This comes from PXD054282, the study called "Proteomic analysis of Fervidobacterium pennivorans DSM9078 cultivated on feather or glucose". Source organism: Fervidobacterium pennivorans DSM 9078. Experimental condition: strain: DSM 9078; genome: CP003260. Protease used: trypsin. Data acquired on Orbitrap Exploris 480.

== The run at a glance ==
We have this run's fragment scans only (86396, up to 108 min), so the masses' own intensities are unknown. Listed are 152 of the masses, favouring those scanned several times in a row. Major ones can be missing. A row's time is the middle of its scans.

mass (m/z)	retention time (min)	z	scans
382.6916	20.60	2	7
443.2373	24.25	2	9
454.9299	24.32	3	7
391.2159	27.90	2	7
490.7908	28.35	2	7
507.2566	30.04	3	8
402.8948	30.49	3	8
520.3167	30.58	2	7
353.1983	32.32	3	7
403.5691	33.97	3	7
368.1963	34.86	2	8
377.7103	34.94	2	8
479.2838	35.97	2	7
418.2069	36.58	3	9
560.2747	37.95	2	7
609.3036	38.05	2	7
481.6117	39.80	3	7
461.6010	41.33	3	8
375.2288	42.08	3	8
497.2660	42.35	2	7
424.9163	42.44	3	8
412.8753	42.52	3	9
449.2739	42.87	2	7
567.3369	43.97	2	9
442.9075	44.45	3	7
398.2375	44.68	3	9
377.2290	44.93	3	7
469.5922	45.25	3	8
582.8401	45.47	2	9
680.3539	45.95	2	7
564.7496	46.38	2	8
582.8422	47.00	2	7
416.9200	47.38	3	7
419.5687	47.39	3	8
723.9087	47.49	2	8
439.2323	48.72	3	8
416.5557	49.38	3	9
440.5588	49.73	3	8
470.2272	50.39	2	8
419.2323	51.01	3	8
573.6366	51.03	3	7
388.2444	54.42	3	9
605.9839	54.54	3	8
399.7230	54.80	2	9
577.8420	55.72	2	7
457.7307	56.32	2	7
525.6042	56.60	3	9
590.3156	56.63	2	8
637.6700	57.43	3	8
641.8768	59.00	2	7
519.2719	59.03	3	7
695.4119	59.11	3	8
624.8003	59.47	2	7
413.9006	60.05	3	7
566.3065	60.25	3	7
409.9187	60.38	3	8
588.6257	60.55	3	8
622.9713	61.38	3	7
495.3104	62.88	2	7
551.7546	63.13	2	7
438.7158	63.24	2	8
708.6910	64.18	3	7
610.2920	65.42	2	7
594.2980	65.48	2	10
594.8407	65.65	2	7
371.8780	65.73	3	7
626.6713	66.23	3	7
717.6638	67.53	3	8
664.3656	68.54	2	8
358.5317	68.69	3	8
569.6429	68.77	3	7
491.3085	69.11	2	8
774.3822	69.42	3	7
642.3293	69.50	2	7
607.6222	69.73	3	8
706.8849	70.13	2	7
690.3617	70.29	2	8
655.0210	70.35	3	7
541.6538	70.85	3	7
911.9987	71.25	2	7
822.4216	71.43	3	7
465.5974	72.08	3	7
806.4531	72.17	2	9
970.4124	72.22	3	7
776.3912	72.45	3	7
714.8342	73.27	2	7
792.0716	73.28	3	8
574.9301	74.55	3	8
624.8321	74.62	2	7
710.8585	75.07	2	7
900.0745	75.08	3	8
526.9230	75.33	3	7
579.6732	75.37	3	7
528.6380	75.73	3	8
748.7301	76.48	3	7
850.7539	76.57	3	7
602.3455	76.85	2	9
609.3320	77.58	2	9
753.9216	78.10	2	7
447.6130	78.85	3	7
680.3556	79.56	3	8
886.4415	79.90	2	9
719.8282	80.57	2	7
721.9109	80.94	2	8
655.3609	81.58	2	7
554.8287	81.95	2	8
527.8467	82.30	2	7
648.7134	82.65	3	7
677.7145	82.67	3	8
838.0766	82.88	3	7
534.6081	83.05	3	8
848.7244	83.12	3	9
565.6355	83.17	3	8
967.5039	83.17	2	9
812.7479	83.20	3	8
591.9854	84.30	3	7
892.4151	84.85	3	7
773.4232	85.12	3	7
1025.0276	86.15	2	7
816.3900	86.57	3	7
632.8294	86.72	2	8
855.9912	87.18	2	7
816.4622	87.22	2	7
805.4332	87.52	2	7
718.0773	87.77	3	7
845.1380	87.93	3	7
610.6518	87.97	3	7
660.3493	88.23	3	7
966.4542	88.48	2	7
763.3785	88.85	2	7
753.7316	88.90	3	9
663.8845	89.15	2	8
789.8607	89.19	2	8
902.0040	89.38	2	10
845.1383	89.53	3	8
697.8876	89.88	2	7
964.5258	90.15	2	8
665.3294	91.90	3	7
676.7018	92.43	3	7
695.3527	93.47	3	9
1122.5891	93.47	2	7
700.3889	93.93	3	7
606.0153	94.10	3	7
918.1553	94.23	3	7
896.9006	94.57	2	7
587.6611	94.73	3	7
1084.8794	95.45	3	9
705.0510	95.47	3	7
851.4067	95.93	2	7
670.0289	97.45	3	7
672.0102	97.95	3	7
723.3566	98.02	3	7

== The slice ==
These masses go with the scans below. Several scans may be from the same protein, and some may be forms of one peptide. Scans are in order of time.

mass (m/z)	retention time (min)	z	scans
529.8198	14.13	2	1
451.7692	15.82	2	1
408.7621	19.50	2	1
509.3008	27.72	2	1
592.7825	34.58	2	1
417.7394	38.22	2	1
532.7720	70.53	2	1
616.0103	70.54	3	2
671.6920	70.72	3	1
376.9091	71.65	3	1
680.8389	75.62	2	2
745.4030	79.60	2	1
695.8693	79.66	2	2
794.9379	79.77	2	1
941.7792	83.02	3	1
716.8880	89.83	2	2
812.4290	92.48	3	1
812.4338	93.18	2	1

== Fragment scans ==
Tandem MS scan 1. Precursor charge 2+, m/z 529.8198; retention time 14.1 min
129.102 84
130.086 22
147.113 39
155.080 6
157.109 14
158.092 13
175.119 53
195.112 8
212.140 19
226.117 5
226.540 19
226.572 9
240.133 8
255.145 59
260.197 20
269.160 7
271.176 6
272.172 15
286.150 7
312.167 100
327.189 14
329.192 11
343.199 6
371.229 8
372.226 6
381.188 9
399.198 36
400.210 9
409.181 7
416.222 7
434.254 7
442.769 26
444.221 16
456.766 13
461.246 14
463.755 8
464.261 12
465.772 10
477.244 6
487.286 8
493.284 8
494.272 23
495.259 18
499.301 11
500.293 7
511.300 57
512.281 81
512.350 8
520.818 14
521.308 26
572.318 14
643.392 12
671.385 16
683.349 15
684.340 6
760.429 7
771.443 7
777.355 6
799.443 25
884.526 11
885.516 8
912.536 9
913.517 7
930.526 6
Identified fragments: 147.113 y1, 260.197 y2, 444.221 b4, 572.318 b5, 671.385 b6, 799.443 b7, 912.536 b8, 456.766 b8^2, 129.102 y1-18, 130.086 y1-17, 371.229 y3-17, 884.526 y8-18, 885.516 y8-17, 442.769 y8-18^2, 327.189 b6-18^2, 643.392 a6, 771.443 a7, 520.818 precursor-18^2, 521.308 precursor-17^2
Possible identities:
1. RGTEKVQLK 98%
From: Beta sliding clamp (Ferpe_1608, H9UDS4)

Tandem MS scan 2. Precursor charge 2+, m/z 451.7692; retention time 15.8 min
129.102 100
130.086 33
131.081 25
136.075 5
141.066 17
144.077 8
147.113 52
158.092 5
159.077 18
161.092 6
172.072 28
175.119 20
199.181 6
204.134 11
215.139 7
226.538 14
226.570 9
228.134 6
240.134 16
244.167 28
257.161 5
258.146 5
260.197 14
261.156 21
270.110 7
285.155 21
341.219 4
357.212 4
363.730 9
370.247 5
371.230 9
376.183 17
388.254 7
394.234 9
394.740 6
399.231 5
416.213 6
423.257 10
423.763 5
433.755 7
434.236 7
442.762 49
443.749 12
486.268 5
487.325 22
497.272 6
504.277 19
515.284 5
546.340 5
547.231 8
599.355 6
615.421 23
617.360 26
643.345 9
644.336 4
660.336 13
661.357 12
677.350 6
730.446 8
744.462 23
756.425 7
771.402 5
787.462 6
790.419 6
Compared with scan 1, the neutral mass is about 156.10 Da lighter. Shared peaks include scan 1's y1 and y2. Shifted by that mass: scan 1's b5 to 416.213 (b4 here), b6 to 515.284 (b5 here), b7 to 643.345 (b6 here), b8 to 756.425 (b7 here).
Identified fragments: 147.113 y1, 260.197 y2, 388.254 y3, 487.325 y4, 244.167 y4^2, 615.421 y5, 744.462 y6, 423.257 y7^2, 159.077 b2, 416.213 b4, 515.284 b5, 258.146 b5^2, 643.345 b6, 756.425 b7, 129.102 y1-18, 130.086 y1-17, 370.247 y3-18, 371.230 y3-17, 363.730 y6-18^2, 141.066 b2-18, 270.110 b3-18, 497.272 b5-18, 131.081 a2, 442.762 precursor-18^2, 228.134 VQ internal, 341.219 VQL internal, 357.212 EKV internal
Possible identities:
1. GTEKVQLK 99%
From: Beta sliding clamp (Ferpe_1608, H9UDS4)
Probably mixed in: NGLIKDGGK (2+, m/z 451.26): 172.072 b2, 204.134 y2, 261.156 y3, 285.155 b3, 376.183 y4, 504.277 y5, 617.360 y6, 730.446 y7

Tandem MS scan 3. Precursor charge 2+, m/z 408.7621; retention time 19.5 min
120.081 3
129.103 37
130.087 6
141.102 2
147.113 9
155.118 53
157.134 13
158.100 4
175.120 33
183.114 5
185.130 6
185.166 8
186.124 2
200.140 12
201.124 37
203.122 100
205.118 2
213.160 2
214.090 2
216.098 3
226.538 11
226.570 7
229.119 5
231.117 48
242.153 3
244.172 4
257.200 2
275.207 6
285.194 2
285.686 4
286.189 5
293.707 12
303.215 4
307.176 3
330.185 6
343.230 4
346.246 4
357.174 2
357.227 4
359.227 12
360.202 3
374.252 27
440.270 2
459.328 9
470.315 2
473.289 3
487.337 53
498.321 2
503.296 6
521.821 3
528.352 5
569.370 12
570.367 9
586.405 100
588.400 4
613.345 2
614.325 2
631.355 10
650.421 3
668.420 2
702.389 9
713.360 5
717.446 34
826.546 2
Identified fragments: 175.120 y1, 303.215 y2, 374.252 y3, 487.337 y4, 244.172 y4^2, 586.405 y5, 293.707 y5^2, 717.446 y6, 359.227 y6^2, 231.117 b2, 330.185 b3, 286.189 y2-17, 357.227 y3-17, 470.315 y4-17, 285.194 y5-17^2, 203.122 a2, 157.134 IA-28 internal, 185.130 IA internal, 185.166 VI-28 internal, 200.140 AK internal, 213.160 VI internal
Possible identities:
1. VMVIAKR 90%
From: Beta sliding clamp (Ferpe_1608, H9UDS4)

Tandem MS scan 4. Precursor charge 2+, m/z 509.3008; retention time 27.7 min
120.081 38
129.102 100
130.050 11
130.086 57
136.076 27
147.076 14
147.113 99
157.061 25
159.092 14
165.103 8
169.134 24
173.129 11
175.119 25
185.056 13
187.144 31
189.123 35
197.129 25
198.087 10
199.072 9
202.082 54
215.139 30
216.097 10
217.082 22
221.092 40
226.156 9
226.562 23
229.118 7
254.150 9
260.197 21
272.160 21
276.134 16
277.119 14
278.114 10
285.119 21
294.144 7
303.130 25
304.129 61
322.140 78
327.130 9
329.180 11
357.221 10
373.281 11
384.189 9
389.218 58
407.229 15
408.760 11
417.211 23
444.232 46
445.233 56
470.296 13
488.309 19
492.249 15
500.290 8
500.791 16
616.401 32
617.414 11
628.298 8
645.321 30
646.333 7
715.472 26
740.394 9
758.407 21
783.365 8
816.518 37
Identified fragments: 147.113 y1, 260.197 y2, 373.281 y3, 488.309 y4, 616.401 y5, 715.472 y6, 816.518 y7, 408.760 y7^2, 202.082 b2, 303.130 b3, 645.321 b6, 758.407 b7, 129.102 y1-18, 130.086 y1-17, 470.296 y4-18, 185.056 b2-17, 285.119 b3-18, 384.189 b4-18, 628.298 b6-17, 740.394 b7-18, 500.290 precursor-18^2, 500.791 precursor-17^2
Possible identities:
1. SNTVKDILK 99%
From: Na+-driven multidrug efflux pump (Ferpe_0625, H9UB61)

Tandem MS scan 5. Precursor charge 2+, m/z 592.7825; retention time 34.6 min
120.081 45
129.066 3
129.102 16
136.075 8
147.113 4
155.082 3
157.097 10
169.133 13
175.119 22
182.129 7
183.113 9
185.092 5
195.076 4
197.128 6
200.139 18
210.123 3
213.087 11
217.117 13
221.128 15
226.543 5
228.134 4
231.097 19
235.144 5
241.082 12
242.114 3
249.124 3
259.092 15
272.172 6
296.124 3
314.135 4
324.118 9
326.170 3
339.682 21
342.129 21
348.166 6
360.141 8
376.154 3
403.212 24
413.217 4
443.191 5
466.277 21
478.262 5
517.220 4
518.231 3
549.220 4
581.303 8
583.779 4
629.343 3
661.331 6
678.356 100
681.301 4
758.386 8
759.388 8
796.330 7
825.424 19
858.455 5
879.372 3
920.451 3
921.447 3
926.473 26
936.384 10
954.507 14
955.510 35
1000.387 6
Identified fragments: 175.119 y1, 466.277 y3, 581.303 y4, 678.356 y5, 339.682 y5^2, 825.424 y6, 413.217 y6^2, 926.473 y7, 259.092 b2, 360.141 b3, 661.331 y5-17, 241.082 b2-18, 342.129 b3-18, 231.097 a2, 583.779 precursor-18^2, 185.092 PD-28 internal, 213.087 PD internal, 221.128 TF-28 internal, 249.124 TF internal, 120.081 F immonium, 136.075 Y immonium
Possible identities:
1. EETFPDYKR 99%
From: Beta sliding clamp (Ferpe_1608, H9UDS4)

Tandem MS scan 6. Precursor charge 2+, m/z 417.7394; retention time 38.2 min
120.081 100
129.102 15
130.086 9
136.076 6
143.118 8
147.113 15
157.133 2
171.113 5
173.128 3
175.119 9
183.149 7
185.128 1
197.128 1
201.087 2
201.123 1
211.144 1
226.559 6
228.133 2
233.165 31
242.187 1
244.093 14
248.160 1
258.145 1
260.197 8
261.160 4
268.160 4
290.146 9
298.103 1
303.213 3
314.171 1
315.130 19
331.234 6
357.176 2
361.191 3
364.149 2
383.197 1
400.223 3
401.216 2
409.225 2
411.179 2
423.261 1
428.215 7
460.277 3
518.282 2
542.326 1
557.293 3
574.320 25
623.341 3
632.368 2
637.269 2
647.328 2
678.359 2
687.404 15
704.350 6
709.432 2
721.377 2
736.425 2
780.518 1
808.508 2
Identified fragments: 147.113 y1, 260.197 y2, 331.234 y3, 460.277 y4, 574.320 y5, 687.404 y6, 261.160 b2, 129.102 y1-18, 130.086 y1-17, 242.187 y2-18, 557.293 y5-17, 233.165 a2, 409.225 precursor-17^2, 157.133 AI-28 internal, 185.128 AI internal, 201.087 EA internal, 228.133 LN internal, 244.093 NE internal, 314.171 EAI internal, 315.130 NEA internal, 357.176 LNE internal, 428.215 LNEA internal, 120.081 F immonium
Possible identities:
1. FLNEAIK 99%
From: Beta sliding clamp (Ferpe_1608, H9UDS4)

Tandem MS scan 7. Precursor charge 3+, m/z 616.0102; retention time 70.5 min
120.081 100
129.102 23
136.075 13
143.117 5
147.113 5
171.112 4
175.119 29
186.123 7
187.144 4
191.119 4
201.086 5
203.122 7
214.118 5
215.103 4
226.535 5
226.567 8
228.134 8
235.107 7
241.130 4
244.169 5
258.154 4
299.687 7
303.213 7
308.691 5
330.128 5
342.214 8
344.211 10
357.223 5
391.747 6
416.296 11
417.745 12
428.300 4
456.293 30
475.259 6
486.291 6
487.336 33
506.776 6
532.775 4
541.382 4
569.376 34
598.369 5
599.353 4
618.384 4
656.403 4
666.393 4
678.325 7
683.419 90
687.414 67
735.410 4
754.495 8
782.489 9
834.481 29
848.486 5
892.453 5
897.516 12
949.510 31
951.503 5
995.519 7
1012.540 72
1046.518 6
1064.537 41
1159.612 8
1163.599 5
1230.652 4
Identified fragments: 175.119 y1, 303.213 y2, 416.296 y3, 487.336 y4, 244.169 y4^2, 308.691 y5^2, 687.414 y6, 344.211 y6^2, 834.481 y7, 417.745 y7^2, 949.510 y8, 475.259 y8^2, 1064.537 y9, 532.775 y9^2, 1163.599 y10, 258.154 b2, 357.223 b3, 456.293 b4, 569.376 b5, 683.419 b6, 342.214 b6^2, 782.489 b7, 391.747 b7^2, 897.516 b8, 1012.540 b9, 506.776 b9^2, 1159.612 b10, 1230.652 b11, 598.369 y5-18, 599.353 y5-17, 299.687 y5-18^2, 1046.518 y9-18, 241.130 b2-17, 666.393 b6-17, 995.519 b9-17, 428.300 a4, 541.382 a5, 754.495 a7, 186.123 NV-28 internal, 201.086 AE internal, 214.118 NV internal, 215.103 VD internal, 228.134 LN internal, 330.128 VDD internal, 120.081 F immonium
Possible identities:
1. TRVVLNVDDFAEALKR 99%
From: Beta sliding clamp (Ferpe_1608, H9UDS4)

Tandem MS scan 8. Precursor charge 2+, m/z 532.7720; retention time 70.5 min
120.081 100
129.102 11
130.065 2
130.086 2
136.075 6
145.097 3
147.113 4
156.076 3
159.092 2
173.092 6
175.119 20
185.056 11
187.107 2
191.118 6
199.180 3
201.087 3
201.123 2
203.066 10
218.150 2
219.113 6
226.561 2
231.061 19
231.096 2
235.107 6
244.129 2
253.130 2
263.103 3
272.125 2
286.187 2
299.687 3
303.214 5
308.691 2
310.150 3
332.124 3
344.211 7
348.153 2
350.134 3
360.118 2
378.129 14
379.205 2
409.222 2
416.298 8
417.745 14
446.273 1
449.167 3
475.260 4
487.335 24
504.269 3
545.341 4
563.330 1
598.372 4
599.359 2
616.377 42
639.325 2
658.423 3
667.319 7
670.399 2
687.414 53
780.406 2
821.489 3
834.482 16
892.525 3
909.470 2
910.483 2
Compared with scan 7, this peptide measures about 781.48 Da lighter. The peaks in common include scan 7's y3, y4, y5^2, y6, y6^2, y7, y7^2 and y8^2. Moved by the same mass: that scan's b9 to 231.061 (b2 here), b10 to 378.129 (b3 here), b11 to 449.167 (b4 here).
Identified fragments: 175.119 y1, 303.214 y2, 416.298 y3, 487.335 y4, 616.377 y5, 308.691 y5^2, 687.414 y6, 344.211 y6^2, 834.482 y7, 417.745 y7^2, 475.260 y8^2, 231.061 b2, 378.129 b3, 449.167 b4, 286.187 y2-17, 598.372 y5-18, 299.687 y5-18^2, 360.118 b3-18, 203.066 a2, 350.134 a3, 173.092 AE-28 internal, 191.118 FA-28 internal, 201.087 AE internal, 219.113 FA internal, 235.107 DF-28 internal, 263.103 DF internal, 272.125 AEA internal, 348.153 FAE internal, 120.081 F immonium
Possible identities:
1. DDFAEALKR 99%
From: Beta sliding clamp (Ferpe_1608, H9UDS4)

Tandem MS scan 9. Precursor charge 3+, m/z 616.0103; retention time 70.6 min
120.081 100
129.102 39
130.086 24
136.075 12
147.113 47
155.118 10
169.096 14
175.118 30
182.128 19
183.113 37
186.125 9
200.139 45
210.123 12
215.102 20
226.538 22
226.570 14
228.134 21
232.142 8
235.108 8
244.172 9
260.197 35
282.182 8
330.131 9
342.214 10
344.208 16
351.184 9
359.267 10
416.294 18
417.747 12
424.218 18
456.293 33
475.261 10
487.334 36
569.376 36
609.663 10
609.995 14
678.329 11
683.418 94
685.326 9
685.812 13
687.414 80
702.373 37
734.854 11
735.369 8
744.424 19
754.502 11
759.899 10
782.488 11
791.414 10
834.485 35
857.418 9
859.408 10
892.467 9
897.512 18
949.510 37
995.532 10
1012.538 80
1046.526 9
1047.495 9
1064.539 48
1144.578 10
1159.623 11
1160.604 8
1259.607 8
Same precursor as scan 7 and at about the same time. Shared peaks include that scan's y4^2, y6, y6^2, y7, y7^2, y8, y8^2 and y9.
Identified fragments: 175.118 y1, 416.294 y3, 487.334 y4, 244.172 y4^2, 687.414 y6, 344.208 y6^2, 834.485 y7, 417.747 y7^2, 949.510 y8, 475.261 y8^2, 1064.539 y9, 456.293 b4, 569.376 b5, 683.418 b6, 342.214 b6^2, 782.488 b7, 897.512 b8, 1012.538 b9, 1159.623 b10, 200.139 y3-17^2, 1046.526 y9-18, 1047.495 y9-17, 215.102 VD internal, 228.134 LN internal, 330.131 VDD internal, 120.081 F immonium
Possible identities:
1. TRVVLNVDDFAEALKR 99%
From: Beta sliding clamp (Ferpe_1608, H9UDS4)

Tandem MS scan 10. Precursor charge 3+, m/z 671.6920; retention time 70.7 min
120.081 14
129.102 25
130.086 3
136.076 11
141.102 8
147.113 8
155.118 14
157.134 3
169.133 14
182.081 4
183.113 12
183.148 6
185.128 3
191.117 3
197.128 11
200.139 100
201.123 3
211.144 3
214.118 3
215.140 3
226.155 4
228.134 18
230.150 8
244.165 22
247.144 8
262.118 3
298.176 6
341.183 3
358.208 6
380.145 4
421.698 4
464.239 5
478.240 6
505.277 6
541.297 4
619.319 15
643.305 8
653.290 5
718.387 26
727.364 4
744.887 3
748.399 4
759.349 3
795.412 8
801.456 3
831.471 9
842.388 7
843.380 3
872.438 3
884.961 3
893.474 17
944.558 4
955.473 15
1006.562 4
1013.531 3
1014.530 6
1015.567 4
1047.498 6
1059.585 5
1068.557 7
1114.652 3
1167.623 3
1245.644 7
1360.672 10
Identified fragments: 147.113 y1, 244.165 y2, 358.208 y3, 505.277 y4, 619.319 y5, 718.387 y6, 831.471 y7, 944.558 y8, 1059.585 y9, 1245.644 y11, 1360.672 y12, 744.887 y13^2, 795.412 y14^2, 893.474 y16^2, 228.134 b2, 129.102 y1-18, 130.086 y1-17, 226.155 y2-18, 341.183 y3-17, 884.961 y16-17^2, 200.139 a2, 169.133 PV-28 internal, 183.113 VT-18 internal, 183.148 IP-28 internal, 197.128 PV internal, 201.123 VT internal, 211.144 IP internal, 214.118 VN internal, 230.150 TK internal, 262.118 NF internal, 298.176 PVT internal, 541.297 PVTKD internal, 120.081 F immonium
Possible identities:
1. NIPVTKDGEDLIVNFNPK 99%
From: Beta sliding clamp (Ferpe_1608, H9UDS4)

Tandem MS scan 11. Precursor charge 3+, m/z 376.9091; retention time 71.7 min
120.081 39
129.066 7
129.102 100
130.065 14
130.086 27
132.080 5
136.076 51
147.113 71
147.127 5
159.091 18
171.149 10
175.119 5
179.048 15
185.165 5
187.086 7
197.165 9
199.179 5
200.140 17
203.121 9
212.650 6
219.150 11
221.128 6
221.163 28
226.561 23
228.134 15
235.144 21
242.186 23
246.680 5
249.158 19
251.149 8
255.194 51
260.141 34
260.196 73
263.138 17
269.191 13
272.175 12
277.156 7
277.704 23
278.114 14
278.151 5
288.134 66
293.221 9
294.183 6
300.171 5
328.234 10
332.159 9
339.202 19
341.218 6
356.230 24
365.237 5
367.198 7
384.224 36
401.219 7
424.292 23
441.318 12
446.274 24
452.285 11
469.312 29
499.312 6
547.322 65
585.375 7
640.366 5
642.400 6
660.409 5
Identified fragments: 147.113 y1, 260.196 y2, 446.274 y3, 547.322 y4, 660.409 y5, 242.186 b2, 356.230 b3, 469.312 b4, 129.102 y1-18, 130.086 y1-17, 642.400 y5-18, 499.312 y8-18^2, 339.202 b3-17, 452.285 b4-17, 328.234 a3, 441.318 a4, 341.218 NLL internal, 401.219 LTW internal, 159.091 W immonium
Possible identities:
1. LKNLLTWLK 99%
From: Endonuclease III-like protein (Ferpe_2008, H9UEW2)

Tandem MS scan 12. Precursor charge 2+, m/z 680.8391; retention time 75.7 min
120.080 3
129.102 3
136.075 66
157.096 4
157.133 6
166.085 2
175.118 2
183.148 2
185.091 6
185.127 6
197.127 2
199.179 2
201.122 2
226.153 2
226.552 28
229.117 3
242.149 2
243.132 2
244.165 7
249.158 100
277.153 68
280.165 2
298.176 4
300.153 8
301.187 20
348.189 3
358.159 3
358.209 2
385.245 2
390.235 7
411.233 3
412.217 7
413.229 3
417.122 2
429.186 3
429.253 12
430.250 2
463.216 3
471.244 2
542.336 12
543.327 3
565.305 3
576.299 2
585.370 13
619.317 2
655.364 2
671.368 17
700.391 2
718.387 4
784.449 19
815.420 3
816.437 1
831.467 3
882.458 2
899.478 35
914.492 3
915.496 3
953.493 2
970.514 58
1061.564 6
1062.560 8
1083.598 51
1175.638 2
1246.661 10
Against scan 10, this peptide measures about 652.39 Da lighter. Recurring here: scan 10's y2, y3, y5, y6 and y7.
Identified fragments: 244.165 y2, 358.209 y3, 619.317 y5, 718.387 y6, 831.467 y7, 417.122 b4, 129.102 y1-18, 226.153 y2-18, 120.080 F immonium
Possible identities:
1. DGEDLIVNFNPK 90%
From: Beta sliding clamp (Ferpe_1608, H9UDS4)
Probably mixed in: IYLADIEIQGPK (2+, m/z 680.38): 277.153 b2, 301.187 y3, 390.235 b3, 576.299 b5, 671.368 y6, 784.449 y7, 899.478 y8, 970.514 y9, 1083.598 y10, 1246.661 y11

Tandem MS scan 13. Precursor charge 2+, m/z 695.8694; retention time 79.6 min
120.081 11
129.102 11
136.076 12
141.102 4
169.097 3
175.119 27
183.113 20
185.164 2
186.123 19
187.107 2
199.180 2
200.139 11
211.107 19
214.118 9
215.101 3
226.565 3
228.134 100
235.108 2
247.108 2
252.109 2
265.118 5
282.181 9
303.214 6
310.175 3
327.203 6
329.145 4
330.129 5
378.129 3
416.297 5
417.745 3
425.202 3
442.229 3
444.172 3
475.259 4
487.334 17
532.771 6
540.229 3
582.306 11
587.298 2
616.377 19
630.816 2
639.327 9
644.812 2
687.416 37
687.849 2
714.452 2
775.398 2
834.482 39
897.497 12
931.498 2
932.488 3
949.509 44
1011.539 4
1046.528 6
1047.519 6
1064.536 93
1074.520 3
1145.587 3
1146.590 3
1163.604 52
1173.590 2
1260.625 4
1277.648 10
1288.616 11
Compared with scan 8, this peptide measures about 326.19 Da heavier. Recurring here: scan 8's y2, y3, y4, y5, y6, y7, y7^2 and y8^2.
Identified fragments: 175.119 y1, 303.214 y2, 416.297 y3, 487.334 y4, 616.377 y5, 687.416 y6, 834.482 y7, 417.745 y7^2, 949.509 y8, 475.259 y8^2, 1064.536 y9, 532.771 y9^2, 1163.604 y10, 582.306 y10^2, 1277.648 y11, 639.327 y11^2, 228.134 b2, 327.203 b3, 442.229 b4, 931.498 y8-18, 932.488 y8-17, 1046.528 y9-18, 1047.519 y9-17, 1145.587 y10-18, 1260.625 y11-17, 630.816 y11-17^2, 211.107 b2-17, 310.175 b3-17, 425.202 b4-17, 540.229 b5-17, 200.139 a2, 186.123 NV-28 internal, 187.107 VD-28 internal, 214.118 NV internal, 215.101 VD internal, 329.145 NVD internal, 330.129 VDD internal, 378.129 DDF internal, 444.172 NVDD internal, 120.081 F immonium, 1146.590 y10-18 M+1
Possible identities:
1. LNVDDFAEALKR 99%
From: Beta sliding clamp (Ferpe_1608, H9UDS4)

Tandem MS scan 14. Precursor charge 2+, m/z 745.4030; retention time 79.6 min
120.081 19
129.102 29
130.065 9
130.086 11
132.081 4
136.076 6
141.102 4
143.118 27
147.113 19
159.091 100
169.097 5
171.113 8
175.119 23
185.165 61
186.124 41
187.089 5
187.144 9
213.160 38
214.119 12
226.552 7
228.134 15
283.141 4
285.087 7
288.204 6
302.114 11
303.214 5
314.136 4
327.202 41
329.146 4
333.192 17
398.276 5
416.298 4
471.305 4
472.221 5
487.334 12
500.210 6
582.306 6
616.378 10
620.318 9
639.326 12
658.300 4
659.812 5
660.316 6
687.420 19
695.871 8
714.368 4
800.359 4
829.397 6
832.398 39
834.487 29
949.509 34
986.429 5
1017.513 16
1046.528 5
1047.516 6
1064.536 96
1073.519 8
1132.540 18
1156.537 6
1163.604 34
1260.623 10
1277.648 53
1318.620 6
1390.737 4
Compared with scan 13, the neutral mass is about 99.07 Da heavier. Shared peaks include that scan's y6, y7, y8, y9, y10, y10^2, y11 and y11^2. Moved by the same mass: that scan's b2 to 327.202 (b3 here).
Identified fragments: 175.119 y1, 303.214 y2, 416.298 y3, 487.334 y4, 616.378 y5, 687.420 y6, 834.487 y7, 949.509 y8, 1064.536 y9, 1163.604 y10, 582.306 y10^2, 1277.648 y11, 639.326 y11^2, 1390.737 y12, 695.871 y12^2, 213.160 b2, 327.202 b3, 1046.528 y9-18, 1047.516 y9-17, 1260.623 y11-17, 185.165 a2, 186.124 NV-28 internal, 214.119 NV internal, 228.134 LN internal, 329.146 NVD internal, 120.081 F immonium
Possible identities:
1. VLNVDDFAEALKR 99%
From: Beta sliding clamp (Ferpe_1608, H9UDS4)

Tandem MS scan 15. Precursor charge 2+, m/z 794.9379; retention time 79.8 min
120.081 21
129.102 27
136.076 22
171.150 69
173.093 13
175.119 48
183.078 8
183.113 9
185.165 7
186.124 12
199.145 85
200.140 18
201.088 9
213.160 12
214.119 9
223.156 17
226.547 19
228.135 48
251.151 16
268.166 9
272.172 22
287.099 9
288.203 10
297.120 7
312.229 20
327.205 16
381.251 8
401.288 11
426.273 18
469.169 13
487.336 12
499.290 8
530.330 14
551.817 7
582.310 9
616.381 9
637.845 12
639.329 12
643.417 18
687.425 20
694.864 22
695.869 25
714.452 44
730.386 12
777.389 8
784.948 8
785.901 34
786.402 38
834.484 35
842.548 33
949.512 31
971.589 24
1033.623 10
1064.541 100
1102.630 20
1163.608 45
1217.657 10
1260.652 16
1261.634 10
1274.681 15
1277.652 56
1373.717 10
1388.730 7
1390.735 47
Compared with scan 14, the neutral mass is about 99.07 Da heavier. Shared peaks include that scan's y8, y9, y10, y10^2, y11, y11^2, y12 and y12^2. Shifted by that mass: that scan's b2 to 312.229 (b3 here), b3 to 426.273 (b4 here).
Identified fragments: 175.119 y1, 487.336 y4, 616.381 y5, 834.484 y7, 949.512 y8, 1064.541 y9, 1163.608 y10, 582.310 y10^2, 1277.652 y11, 639.329 y11^2, 1390.735 y12, 695.869 y12^2, 199.145 b2, 312.229 b3, 426.273 b4, 1373.717 y12-17, 171.150 a2, 173.093 AE-28 internal, 183.078 AE-18 internal, 185.165 VL-28 internal, 186.124 NV-28 internal, 200.140 LN-28 internal, 201.088 AE internal, 213.160 VL internal, 214.119 NV internal, 228.135 LN internal, 327.205 VLN internal, 120.081 F immonium
Possible identities:
1. VVLNVDDFAEALKR 99%
From: Beta sliding clamp (Ferpe_1608, H9UDS4)

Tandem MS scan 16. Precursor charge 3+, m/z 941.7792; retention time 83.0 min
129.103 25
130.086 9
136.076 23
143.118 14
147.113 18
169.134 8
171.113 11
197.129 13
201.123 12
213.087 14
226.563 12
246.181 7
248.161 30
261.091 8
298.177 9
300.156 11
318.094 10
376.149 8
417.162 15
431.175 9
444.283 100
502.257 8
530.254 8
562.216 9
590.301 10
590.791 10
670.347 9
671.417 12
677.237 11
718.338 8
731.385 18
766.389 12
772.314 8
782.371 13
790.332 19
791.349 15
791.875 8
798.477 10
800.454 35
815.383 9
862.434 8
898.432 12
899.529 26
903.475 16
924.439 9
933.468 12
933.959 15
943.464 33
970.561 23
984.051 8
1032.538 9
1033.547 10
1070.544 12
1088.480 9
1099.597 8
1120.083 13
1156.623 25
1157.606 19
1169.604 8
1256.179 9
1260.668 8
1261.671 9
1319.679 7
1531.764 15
Identified fragments: 147.113 y1, 248.161 y2, 444.283 y4, 671.417 y6, 800.454 y7, 899.529 y8, 970.561 y9, 1099.597 y10, 1156.623 y11, 1319.679 y12, 1531.764 y14, 766.389 y14^2, 201.123 b2, 431.175 b4, 530.254 b5, 790.332 b7, 129.103 y1-18, 130.086 y1-17, 772.314 b7-18, 143.118 AV-28 internal, 169.134 PV-28 internal, 171.113 AV internal, 197.129 PV internal, 213.087 PD internal, 261.091 ME internal, 298.177 PVT internal, 300.156 EAV internal, 318.094 SDD internal, 376.149 PDY internal, 417.162 SDDV internal, 562.216 PDYGE internal, 136.076 Y immonium
Possible identities:
1. ISDDVMELSSQSPDYGEAVENIPVTK 99%
From: Beta sliding clamp (Ferpe_1608, H9UDS4)

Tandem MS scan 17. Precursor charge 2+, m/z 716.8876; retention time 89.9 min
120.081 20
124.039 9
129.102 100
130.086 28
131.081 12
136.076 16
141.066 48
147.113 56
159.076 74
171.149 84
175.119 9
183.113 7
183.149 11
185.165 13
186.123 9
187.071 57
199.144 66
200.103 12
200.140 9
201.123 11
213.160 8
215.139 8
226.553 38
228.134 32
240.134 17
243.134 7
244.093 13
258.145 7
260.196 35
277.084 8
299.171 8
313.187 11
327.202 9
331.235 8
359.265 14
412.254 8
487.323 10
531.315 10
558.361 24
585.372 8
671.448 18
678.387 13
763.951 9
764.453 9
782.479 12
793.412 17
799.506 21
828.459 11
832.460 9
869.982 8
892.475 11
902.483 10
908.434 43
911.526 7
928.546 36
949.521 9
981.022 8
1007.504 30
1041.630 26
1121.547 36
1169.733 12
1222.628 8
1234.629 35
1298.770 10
Against scan 15, this peptide measures about 156.10 Da lighter. The peaks in common include that scan's b2. Shifted by that mass: that scan's y4 to 331.235 (y3 here), y7 to 678.387 (y6 here), y8 to 793.412 (y7 here), y9 to 908.434 (y8 here), y10 to 1007.504 (y9 here).
Identified fragments: 147.113 y1, 260.196 y2, 331.235 y3, 531.315 y5, 678.387 y6, 793.412 y7, 908.434 y8, 1007.504 y9, 1121.547 y10, 1234.629 y11, 199.144 b2, 129.102 y1-18, 130.086 y1-17, 171.149 a2, 327.202 VLN internal, 120.081 F immonium
Possible identities:
1. VVLNVDDFAEALK 99%
From: Beta sliding clamp (Ferpe_1608, H9UDS4)
Probably mixed in: GEGTM[+15.9949]EDIEKLEQLAQVIK (3+, m/z 716.37): 187.071 b2, 244.093 b3, 359.265 y3, 487.323 y4, 558.361 y5, 671.448 y6, 799.506 y7, 928.546 y8, 1041.630 y9, 1298.770 y11

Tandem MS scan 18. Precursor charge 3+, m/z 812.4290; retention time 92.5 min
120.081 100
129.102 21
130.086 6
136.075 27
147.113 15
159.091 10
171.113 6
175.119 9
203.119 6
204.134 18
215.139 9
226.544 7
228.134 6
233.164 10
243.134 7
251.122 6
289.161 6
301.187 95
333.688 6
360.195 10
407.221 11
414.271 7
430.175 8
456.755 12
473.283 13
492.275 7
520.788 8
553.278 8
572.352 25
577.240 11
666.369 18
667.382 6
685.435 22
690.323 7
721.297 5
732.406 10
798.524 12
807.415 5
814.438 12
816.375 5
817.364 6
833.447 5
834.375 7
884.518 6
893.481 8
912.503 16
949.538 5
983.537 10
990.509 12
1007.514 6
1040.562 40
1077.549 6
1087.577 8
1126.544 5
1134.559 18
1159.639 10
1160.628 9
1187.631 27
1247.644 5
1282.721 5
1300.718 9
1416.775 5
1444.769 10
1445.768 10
Identified fragments: -
Possible identities: no peptide assigned

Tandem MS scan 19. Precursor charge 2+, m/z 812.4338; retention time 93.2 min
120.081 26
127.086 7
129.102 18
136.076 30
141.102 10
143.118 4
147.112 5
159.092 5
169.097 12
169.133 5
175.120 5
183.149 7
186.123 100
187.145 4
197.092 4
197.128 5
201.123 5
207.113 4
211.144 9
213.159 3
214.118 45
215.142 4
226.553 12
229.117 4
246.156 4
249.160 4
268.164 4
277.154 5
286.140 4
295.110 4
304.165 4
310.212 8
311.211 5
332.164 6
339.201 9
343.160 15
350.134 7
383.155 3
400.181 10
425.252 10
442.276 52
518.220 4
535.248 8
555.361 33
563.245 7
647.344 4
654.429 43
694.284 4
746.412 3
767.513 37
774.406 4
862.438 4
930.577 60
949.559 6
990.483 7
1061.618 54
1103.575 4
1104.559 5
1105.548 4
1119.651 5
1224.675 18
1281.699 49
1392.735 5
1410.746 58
Identified fragments: 246.156 y2, 442.276 y4, 555.361 y5, 654.429 y6, 767.513 y7, 930.577 y8, 1061.618 y9, 1224.675 y10, 1281.699 y11, 1410.746 y12, 214.118 b2, 343.160 b3, 400.181 b4, 563.245 b5, 694.284 b6, 425.252 y4-17, 1392.735 y12-18, 197.092 b2-17, 383.155 b4-17, 186.123 a2, 535.248 a5, 169.133 PV-28 internal, 183.149 LP-28 internal, 197.128 PV internal, 201.123 VE-28 internal, 211.144 LP internal, 213.159 IV internal, 229.117 VE internal, 249.160 YI-28 internal, 277.154 YI internal, 286.140 VEG internal, 295.110 YM internal, 310.212 VLP internal, 350.134 EGY internal, 136.076 Y immonium
Possible identities:
1. NVEGYMYIVLPVRA 99%
From: Beta sliding clamp (Ferpe_1608, H9UDS4)

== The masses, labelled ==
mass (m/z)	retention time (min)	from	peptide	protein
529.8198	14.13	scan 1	RGTEKVQLK	Beta sliding clamp (H9UDS4)
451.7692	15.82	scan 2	GTEKVQLK	Beta sliding clamp (H9UDS4)
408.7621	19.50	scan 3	VMVIAKR	Beta sliding clamp (H9UDS4)
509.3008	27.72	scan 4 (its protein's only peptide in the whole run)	SNTVKDILK	Na+-driven multidrug efflux pump (H9UB61) (rests on one peptide)
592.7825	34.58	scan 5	EETFPDYKR	Beta sliding clamp (H9UDS4)
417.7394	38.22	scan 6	FLNEAIK	Beta sliding clamp (H9UDS4)
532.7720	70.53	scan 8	DDFAEALKR	Beta sliding clamp (H9UDS4)
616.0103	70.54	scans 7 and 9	TRVVLNVDDFAEALKR	Beta sliding clamp (H9UDS4)
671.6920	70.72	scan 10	NIPVTKDGEDLIVNFNPK	Beta sliding clamp (H9UDS4)
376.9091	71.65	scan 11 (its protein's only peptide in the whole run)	LKNLLTWLK	Endonuclease III-like protein (H9UEW2) (rests on one peptide)
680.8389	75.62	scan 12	DGEDLIVNFNPK	Beta sliding clamp (H9UDS4)
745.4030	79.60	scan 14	VLNVDDFAEALKR	Beta sliding clamp (H9UDS4)
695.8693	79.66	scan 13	LNVDDFAEALKR	Beta sliding clamp (H9UDS4)
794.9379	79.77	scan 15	VVLNVDDFAEALKR	Beta sliding clamp (H9UDS4)
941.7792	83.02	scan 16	ISDDVMELSSQSPDYGEAVENIPVTK	Beta sliding clamp (H9UDS4)
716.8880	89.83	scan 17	VVLNVDDFAEALK	Beta sliding clamp (H9UDS4)
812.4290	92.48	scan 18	unassigned	-
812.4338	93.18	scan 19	NVEGYMYIVLPVRA	Beta sliding clamp (H9UDS4)

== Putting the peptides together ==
- Scans 1, 2, 3, 5, 6, 7, 8, 9, 10, 12, 13, 14, 15, 16, 17 and 19: 15 peptides of Beta sliding clamp (Ferpe_1608, H9UDS4). These scans cover residues 239-247, 255-330 and 354-367 of its 367 residues.